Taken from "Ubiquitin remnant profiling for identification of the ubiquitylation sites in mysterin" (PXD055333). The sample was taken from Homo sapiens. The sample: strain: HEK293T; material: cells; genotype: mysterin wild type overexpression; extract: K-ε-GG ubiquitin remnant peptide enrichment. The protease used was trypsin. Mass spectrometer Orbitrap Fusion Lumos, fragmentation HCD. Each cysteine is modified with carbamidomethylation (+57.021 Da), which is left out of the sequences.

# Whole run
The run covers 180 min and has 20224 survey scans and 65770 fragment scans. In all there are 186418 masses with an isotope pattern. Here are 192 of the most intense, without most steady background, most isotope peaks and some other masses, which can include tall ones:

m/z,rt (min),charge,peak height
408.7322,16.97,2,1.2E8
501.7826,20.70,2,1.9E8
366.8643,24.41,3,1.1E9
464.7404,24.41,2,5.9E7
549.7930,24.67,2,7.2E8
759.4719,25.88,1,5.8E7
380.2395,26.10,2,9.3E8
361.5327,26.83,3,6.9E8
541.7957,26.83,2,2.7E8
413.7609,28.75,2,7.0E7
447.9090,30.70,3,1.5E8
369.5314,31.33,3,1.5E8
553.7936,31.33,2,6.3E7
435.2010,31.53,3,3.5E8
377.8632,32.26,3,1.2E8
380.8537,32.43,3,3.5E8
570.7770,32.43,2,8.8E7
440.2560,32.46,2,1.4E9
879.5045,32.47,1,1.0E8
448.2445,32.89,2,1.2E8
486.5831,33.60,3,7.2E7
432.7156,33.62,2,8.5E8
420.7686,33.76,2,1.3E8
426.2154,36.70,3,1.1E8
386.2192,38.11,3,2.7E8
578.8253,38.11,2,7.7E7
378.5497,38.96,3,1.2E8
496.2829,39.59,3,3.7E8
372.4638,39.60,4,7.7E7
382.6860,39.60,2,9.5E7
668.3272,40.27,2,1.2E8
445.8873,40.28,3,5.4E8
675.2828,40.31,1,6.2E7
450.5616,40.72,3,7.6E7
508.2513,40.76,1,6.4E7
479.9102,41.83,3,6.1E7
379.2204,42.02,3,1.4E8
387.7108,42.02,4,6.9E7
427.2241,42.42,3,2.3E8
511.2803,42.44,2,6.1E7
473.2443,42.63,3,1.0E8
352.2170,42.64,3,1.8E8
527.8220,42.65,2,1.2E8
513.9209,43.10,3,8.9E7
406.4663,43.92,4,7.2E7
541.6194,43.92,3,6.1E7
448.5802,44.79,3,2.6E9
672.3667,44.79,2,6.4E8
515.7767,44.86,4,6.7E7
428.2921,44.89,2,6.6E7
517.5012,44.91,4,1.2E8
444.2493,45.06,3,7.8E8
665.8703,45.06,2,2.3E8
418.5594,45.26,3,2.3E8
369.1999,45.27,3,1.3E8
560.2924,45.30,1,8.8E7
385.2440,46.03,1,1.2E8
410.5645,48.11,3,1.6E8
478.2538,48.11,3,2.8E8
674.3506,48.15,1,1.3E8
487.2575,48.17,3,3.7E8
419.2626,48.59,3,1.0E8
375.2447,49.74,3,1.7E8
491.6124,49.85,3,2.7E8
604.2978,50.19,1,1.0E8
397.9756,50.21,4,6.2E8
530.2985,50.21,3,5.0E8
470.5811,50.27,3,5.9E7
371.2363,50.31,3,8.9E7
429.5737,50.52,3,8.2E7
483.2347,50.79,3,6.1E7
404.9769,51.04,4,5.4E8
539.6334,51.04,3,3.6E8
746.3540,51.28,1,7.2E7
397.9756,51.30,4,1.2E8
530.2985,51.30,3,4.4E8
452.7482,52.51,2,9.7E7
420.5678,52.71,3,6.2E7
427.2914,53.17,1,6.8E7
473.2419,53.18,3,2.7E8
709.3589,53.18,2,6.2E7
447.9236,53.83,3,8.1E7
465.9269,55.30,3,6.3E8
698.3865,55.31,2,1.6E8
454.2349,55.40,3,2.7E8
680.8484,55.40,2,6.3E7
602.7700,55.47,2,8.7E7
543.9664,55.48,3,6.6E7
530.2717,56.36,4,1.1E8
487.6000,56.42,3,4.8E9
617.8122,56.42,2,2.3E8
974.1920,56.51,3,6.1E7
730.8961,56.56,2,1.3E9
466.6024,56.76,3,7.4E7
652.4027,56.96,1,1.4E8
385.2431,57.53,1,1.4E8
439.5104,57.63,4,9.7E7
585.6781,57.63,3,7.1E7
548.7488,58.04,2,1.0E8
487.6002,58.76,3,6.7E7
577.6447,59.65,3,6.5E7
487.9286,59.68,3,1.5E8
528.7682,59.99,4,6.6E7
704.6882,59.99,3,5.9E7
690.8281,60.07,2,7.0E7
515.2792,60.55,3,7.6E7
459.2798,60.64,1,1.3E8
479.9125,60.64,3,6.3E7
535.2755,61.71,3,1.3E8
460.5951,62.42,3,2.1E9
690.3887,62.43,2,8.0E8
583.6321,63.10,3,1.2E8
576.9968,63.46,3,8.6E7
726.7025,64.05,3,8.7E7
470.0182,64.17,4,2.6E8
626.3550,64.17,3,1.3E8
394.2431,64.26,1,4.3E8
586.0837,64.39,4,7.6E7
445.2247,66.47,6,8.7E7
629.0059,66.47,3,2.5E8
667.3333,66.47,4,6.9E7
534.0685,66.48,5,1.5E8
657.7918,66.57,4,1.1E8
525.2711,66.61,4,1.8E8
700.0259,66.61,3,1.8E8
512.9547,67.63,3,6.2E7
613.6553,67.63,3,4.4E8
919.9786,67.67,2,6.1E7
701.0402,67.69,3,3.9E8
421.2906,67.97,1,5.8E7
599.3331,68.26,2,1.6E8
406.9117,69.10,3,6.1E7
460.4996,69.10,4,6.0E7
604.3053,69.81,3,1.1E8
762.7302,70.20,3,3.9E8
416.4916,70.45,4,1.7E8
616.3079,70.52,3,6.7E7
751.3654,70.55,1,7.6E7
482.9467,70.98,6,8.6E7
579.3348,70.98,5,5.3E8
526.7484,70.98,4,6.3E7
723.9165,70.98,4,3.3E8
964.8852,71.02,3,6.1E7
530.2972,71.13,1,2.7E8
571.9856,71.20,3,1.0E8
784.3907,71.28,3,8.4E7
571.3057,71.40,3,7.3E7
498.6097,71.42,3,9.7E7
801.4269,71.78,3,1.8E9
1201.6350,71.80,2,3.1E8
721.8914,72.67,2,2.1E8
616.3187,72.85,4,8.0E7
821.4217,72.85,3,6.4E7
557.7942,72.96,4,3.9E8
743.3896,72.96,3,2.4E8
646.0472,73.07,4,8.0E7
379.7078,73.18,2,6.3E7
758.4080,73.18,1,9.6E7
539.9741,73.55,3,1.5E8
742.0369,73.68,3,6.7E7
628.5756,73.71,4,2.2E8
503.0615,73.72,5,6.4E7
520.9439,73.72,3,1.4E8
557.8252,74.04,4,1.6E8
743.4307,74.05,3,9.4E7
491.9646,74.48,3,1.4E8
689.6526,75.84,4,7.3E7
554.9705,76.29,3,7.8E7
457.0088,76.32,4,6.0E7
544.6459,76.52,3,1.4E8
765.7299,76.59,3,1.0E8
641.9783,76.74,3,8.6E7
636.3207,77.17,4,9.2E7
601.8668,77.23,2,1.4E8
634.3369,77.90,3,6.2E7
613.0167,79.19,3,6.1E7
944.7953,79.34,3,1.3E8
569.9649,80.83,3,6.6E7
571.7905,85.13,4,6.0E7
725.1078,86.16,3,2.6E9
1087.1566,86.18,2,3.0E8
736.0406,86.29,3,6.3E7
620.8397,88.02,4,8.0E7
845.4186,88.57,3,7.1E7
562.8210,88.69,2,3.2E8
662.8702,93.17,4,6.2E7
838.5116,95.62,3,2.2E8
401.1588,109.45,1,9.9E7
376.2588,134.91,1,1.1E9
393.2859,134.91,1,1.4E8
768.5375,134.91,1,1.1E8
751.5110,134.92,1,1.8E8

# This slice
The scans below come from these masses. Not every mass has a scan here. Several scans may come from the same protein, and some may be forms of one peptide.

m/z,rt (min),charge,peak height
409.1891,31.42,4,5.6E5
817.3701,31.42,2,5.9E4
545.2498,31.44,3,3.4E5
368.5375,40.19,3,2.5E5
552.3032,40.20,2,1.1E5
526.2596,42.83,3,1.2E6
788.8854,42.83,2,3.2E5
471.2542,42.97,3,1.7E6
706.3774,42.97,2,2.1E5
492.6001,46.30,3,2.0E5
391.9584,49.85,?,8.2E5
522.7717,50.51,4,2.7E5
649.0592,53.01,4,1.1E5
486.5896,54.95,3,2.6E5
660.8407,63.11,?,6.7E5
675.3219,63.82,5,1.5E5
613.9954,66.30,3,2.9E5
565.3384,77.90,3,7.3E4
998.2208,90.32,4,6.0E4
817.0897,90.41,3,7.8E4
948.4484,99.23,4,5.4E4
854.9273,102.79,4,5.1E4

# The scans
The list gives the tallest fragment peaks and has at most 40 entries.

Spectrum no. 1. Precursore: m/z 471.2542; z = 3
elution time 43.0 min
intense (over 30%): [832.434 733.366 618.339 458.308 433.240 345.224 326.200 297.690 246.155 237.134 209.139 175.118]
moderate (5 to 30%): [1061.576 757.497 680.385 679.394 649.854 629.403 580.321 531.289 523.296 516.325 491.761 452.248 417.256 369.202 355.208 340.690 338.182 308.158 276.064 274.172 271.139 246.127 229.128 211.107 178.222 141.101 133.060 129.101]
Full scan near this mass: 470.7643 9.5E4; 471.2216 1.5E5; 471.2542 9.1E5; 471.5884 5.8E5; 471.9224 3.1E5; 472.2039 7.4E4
Sequence: HVTK(+114.04)VDCLVAR - 99%
Annotated peaks:
- y5, 618.339
- y6, 733.366
- y3, 345.224
- y4, 458.308
- b2, 237.134
- a2, 209.139
- y7, 832.434
- y2, 246.155
- y1, 175.118
- b4, 580.321
- b5, 679.394
- internal-DC, 276.064
- y2-NH3, 229.128
- b3, 338.182

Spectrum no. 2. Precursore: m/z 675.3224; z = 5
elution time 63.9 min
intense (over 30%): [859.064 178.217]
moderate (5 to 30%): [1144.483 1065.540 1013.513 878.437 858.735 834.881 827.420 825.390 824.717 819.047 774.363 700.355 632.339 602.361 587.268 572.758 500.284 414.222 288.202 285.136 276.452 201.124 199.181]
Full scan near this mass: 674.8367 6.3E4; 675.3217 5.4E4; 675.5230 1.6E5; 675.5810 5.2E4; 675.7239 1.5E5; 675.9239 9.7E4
Sequence: TPSSDVLVFDYTK(+114.04)HPSKPDPSGECNPDLR - 80%; alternatively TPSSDVLVFDYTKHPSK(+114.04)PDPSGECNPDLR - 10%
Annotated peaks for the leading candidate:
- y21^3+ isotope, 859.064
- b7, 700.355
- b6, 587.268
- y2, 288.202
- y4, 500.284
- y15^2+, 834.881
- y21^3+, 858.735
- y10, 1144.483
- y6, 774.363
- y10^2+, 572.758

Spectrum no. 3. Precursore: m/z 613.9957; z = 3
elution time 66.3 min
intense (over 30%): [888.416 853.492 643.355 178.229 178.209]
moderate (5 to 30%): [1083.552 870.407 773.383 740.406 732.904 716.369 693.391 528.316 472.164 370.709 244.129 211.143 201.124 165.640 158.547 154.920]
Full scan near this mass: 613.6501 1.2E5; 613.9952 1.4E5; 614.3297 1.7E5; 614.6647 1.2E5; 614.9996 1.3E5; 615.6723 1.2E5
Sequence: TK(+114.04)WIPLVN(+0.98)GGTTQGPR - 65%
Annotated peaks:
- y9, 888.416
- b6, 853.492
- b4, 643.355
- y8, 773.383
- b5, 740.406
- y7, 716.369
- b5^2+, 370.709
- y9-H2O, 870.407
- y11-NH3, 1083.552
- internal-IP, 211.143

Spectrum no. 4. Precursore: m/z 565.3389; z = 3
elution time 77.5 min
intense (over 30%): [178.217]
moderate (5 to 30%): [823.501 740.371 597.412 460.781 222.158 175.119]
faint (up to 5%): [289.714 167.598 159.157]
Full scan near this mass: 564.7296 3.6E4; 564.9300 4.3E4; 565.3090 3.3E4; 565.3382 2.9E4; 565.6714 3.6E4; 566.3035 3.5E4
Sequence: LSK(+114.04)ALFPPEPLVLR - 90%
Annotated peaks:
- y7, 823.501
- y8^2+, 460.781
- y5, 597.412
- y1, 175.119

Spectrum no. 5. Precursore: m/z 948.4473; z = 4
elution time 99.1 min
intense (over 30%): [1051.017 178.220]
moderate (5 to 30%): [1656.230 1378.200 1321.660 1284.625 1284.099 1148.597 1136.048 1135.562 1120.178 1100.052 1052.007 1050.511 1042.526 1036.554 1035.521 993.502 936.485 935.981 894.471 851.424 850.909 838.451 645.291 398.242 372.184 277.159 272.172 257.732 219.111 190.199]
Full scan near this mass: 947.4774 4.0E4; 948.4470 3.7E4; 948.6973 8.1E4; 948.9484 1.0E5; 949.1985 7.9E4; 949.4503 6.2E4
Sequence: GDFDACEELIEK(+114.04)AVNDGLFNQYISQQEYKPR - 90%
Annotated peaks:
- y17^2+ isotope, 1051.017
- y17^2+, 1050.511
- y15^2+ isotope, 936.485
- y19^2+, 1135.562
- y8, 1035.521
- y18^2+, 1100.052
- y15^2+, 935.981
- y16^2+, 993.502
- y9, 1148.597
- y25^3+, 1042.526
- y2, 272.172
- y13^2+, 850.909

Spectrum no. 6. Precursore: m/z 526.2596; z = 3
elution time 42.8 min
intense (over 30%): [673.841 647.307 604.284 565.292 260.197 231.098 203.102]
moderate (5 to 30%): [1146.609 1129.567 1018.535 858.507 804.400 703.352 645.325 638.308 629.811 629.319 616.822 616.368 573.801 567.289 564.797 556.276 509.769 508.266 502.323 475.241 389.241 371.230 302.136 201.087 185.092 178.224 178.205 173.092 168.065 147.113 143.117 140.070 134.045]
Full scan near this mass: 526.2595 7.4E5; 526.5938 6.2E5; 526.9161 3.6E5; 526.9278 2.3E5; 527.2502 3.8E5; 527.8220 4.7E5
Sequence: TEAEQCK(+114.04)NLELK - 99%
Annotated peaks:
- a2, 203.102
- b2, 231.098
- y2, 260.197
- y10^2+, 673.841
- y8-NH3^2+, 565.292
- y7, 1018.535
- y5, 616.368
- y1, 147.113
- internal-EA, 201.087
- y8-H2O^2+, 564.797
- y4, 502.323
- y6, 858.507
- y9-H2O^2+, 629.319
- y3, 389.241
- y8-NH3, 1129.567
- y3-H2O, 371.230
- b3, 302.136
- y7^2+, 509.769
- internal-EA-CO, 173.092
- y8^2+, 573.801
- y9-NH3^2+, 629.811

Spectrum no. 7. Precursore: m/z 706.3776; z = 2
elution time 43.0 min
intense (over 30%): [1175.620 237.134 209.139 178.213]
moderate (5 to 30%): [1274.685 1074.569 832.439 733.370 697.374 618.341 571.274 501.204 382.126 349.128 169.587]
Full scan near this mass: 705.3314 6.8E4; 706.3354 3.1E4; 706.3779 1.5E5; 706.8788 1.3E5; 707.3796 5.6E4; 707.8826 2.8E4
The same neutral mass as scan 1, in a different charge state and at about the same time. Shared peaks include that scan's b2, y5, y6 and y7.
Sequence: HVTK(+114.04)VDCLVAR - 99%
Annotated peaks:
- y9, 1175.620
- b2, 237.134
- a2, 209.139
- y10, 1274.685
- precursor-H2O^2+, 697.374
- y8, 1074.569
- y6, 733.370
- y5, 618.341
- y7, 832.439

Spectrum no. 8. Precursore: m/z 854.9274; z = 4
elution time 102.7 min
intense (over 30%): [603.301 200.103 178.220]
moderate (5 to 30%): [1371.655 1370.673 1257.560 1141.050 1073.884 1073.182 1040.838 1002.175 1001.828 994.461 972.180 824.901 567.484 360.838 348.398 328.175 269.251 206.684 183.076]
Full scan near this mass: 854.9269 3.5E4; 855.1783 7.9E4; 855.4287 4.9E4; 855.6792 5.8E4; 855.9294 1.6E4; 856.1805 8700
Sequence: AQVDPLSALK(+114.04)YLQNDLYITVDHSDPEETK - 60%
Annotated peaks:
- b2, 200.103
- y5, 603.301
- b2-NH3, 183.076
- y27^3+, 1073.182
- y11, 1257.560
- y25^3+, 1001.828

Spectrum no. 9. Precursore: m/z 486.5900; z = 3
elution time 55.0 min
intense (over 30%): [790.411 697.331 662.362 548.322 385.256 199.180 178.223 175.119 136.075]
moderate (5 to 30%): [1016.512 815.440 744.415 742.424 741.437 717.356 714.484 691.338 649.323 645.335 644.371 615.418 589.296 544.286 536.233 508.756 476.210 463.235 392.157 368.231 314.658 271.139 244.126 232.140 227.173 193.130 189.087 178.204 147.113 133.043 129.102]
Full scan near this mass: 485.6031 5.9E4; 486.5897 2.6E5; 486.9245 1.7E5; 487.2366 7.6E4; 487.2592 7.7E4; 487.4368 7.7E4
Sequence: GK(+114.04)YYAVNYPLR - 99%
Annotated peaks:
- y5, 662.362
- immonium Y, 136.075
- y3, 385.256
- b5, 697.331
- y4, 548.322
- y1, 175.119
- y5-NH3, 645.335
- y3-NH3, 368.231
- y3^2+, 193.130
- y7-NH3, 815.440
- b3, 463.235

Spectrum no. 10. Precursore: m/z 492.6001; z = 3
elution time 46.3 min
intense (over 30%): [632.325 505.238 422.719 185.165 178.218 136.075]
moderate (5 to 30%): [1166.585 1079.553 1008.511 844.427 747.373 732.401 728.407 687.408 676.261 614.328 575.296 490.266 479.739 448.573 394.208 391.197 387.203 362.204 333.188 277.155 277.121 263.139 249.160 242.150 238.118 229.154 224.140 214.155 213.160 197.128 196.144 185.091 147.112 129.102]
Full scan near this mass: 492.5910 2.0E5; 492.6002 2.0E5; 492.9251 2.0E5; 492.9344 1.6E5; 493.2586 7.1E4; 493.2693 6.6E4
Sequence: LVPSAFEK(+114.04)QGSAK - 99%
Annotated peaks:
- y7-NH3^2+, 422.719
- a2, 185.165
- y11^2+, 632.325
- y7-NH3, 844.427
- y1-H2O, 129.102
- y9, 1079.553
- b2, 213.160
- y4, 362.204
- y6, 732.401
- y8, 1008.511
- y10, 1166.585
- y1, 147.112
- y5, 490.266

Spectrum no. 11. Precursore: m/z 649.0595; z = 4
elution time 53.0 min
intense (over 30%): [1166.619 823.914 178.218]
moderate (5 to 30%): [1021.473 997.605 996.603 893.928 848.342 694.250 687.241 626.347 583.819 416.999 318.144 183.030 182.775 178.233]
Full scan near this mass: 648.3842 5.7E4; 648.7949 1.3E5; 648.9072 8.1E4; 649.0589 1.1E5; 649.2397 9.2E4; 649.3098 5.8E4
Sequence: VNHSYCSVPGYYPSNK(+114.04)PGVEPK - 60%
Annotated peaks:
- y14^2+, 823.914
- y10, 1166.619
- y6, 626.347
- internal-PGY, 318.144
- b7, 848.342
- y10^2+, 583.819

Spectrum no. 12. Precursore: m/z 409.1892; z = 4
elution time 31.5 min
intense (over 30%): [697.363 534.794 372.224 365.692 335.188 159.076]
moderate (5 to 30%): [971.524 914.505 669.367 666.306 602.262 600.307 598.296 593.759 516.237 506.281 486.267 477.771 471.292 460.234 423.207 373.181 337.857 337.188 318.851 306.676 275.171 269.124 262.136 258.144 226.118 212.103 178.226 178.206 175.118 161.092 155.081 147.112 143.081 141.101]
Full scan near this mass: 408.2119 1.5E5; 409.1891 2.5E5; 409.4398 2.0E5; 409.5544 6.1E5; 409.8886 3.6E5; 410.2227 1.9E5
Sequence: STK(+114.04)GDGEDNRPGMR - 90%
Annotated peaks:
- y6^2+, 365.692
- y11^2+, 602.262
- y9^2+, 516.237
- y4, 460.234
- y7^2+, 423.207
- y1, 175.118
- a2, 161.092

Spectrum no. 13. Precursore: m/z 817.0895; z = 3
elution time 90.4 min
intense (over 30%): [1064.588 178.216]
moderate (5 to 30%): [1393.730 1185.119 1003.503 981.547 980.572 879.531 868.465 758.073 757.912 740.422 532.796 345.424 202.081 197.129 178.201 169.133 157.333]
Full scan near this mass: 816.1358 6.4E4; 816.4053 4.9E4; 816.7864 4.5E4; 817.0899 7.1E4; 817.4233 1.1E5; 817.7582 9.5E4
Sequence: LSCQNLGAVLDDVPVQGFFK(+114.04)K - 50%; alternatively LSCQNLGAVLDDVPVQGFFKK(+114.04) - 10%
Annotated peaks for the leading candidate:
- y8, 1064.588
- y8^2+, 532.796
- y11, 1393.730
- y6, 868.465

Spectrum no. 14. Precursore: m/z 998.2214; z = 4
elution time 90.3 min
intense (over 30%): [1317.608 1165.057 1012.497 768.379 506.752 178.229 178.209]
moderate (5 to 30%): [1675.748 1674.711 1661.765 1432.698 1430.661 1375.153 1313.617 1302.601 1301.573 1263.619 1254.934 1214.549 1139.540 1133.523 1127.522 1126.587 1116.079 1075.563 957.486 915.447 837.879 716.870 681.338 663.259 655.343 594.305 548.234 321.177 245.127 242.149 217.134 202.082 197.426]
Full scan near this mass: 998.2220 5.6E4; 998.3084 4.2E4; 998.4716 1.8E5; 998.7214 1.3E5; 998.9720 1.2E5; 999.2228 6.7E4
Sequence: NDPFTSDPFTKNPSLPSK(+114.04)LDPFESSDPFSSSSVSSK - 85%
Annotated peaks:
- y10, 1012.497
- y10^2+, 506.752
- y21^2+, 1165.057
- y8, 768.379
- internal-PFTSD, 548.234
- y11, 1127.522
- internal-PSK(+114.04)LD, 655.343
- y13, 1301.573
- y9, 915.447
- y7, 681.338
- b15, 1661.765
- internal-PF-CO, 217.134
- y12, 1214.549
- y24^2+, 1313.617
- internal-PFESSD, 663.259
- a2, 202.082
- internal-PF, 245.127
- y3, 321.177
- y16^2+, 837.879
- y6, 594.305

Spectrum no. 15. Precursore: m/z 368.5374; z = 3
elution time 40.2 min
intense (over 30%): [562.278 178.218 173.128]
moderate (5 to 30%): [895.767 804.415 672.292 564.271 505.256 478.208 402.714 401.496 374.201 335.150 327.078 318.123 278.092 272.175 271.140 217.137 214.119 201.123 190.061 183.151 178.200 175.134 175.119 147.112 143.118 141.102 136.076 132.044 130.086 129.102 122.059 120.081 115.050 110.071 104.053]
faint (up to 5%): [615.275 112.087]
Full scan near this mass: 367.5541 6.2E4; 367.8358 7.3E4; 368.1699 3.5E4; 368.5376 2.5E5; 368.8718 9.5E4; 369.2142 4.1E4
Sequence: SLVK(+114.04)GGLCR - 95%
Annotated peaks:
- a2, 173.128
- y5, 562.278
- y1, 175.119
- b2, 201.123
- y4, 505.256
- y6, 804.415
- y2-NH3, 318.123
- y2, 335.150
- y6^2+, 402.714
- internal-GG, 115.050
- immonium R-NH3, 112.087

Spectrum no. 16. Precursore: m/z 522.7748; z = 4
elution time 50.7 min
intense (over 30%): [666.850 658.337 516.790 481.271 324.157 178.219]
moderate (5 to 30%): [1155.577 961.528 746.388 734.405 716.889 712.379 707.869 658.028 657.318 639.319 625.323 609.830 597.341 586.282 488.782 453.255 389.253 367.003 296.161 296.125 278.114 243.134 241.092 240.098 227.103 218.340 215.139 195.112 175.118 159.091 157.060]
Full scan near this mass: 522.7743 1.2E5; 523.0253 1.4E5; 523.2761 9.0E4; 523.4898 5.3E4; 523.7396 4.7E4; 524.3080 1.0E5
Sequence: QQTDIAVNWAGGLHHAK(+114.04)K - 90%; alternatively QQTDIAVNWAGGLHHAKK(+114.04) - 5%
Annotated peaks for the leading candidate:
- y9^2+, 516.790
- y8^2+, 481.271
- y11-NH3^2+, 658.337
- y11^2+, 666.850
- y10^2+, 609.830
- immonium W, 159.091
- y8, 961.528
- b5, 586.282
- b6-H2O, 639.319
- b6, 657.318
- y12-NH3^2+, 707.869
- y5, 734.405
- y2, 389.253
- y4, 597.341
- b2-NH3, 240.098

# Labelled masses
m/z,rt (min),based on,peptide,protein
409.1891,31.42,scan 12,STK(+114.04)GDGEDNRPGMR,MKLN1
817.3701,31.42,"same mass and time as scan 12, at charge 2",STK(+114.04)GDGEDNRPGMR,MKLN1
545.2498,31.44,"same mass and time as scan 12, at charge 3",STK(+114.04)GDGEDNRPGMR,MKLN1
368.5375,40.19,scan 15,SLVK(+114.04)GGLCR,MAT2A
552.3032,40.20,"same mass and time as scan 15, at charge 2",SLVK(+114.04)GGLCR,MAT2A
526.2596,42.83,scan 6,TEAEQCK(+114.04)NLELK,SNRNP200
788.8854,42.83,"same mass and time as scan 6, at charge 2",TEAEQCK(+114.04)NLELK,SNRNP200
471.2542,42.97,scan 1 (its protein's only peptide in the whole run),HVTK(+114.04)VDCLVAR,SH2D3C (rests on one peptide)
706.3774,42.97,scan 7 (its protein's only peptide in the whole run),HVTK(+114.04)VDCLVAR,SH2D3C (rests on one peptide)
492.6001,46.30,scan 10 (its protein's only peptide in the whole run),LVPSAFEK(+114.04)QGSAK,HEY1 (rests on one peptide)
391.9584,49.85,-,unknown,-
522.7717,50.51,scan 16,QQTDIAVNWAGGLHHAK(+114.04)K (site uncertain),HDAC1
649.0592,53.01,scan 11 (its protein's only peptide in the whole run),VNHSYCSVPGYYPSNK(+114.04)PGVEPK (uncertain),"PIAS4, if the peptide is right (rests on one peptide)"
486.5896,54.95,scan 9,GK(+114.04)YYAVNYPLR,HDAC1
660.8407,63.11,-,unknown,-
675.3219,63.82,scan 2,TPSSDVLVFDYTK(+114.04)HPSKPDPSGECNPDLR (site uncertain),RBBP4
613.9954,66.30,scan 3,TK(+114.04)WIPLVN(+0.98)GGTTQGPR (uncertain),"RHOT2, if the peptide is right"
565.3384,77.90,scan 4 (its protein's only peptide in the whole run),LSK(+114.04)ALFPPEPLVLR,PNPLA2 (rests on one peptide)
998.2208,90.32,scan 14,NDPFTSDPFTKNPSLPSK(+114.04)LDPFESSDPFSSSSVSSK,EPS15L1
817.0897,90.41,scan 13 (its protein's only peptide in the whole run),LSCQNLGAVLDDVPVQGFFK(+114.04)K (only a guess),"PDCD11, if the peptide is right (rests on one peptide)"
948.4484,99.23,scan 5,GDFDACEELIEK(+114.04)AVNDGLFNQYISQQEYKPR,MKLN1
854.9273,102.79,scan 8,AQVDPLSALK(+114.04)YLQNDLYITVDHSDPEETK (uncertain),"MKLN1, if the peptide is right"

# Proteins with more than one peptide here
- Scans 5 and 12: 2 peptides of Muskelin (MKLN1, Q9UL63). These scans cover residues 220-250 and 258-271 of its 735 residues. Scan 8 may belong here too.
- Scans 9 and 16: 2 peptides of Histone deacetylase 1 (HDAC1, Q13547). These scans cover residues 127-144 and 219-229 of its 482 residues.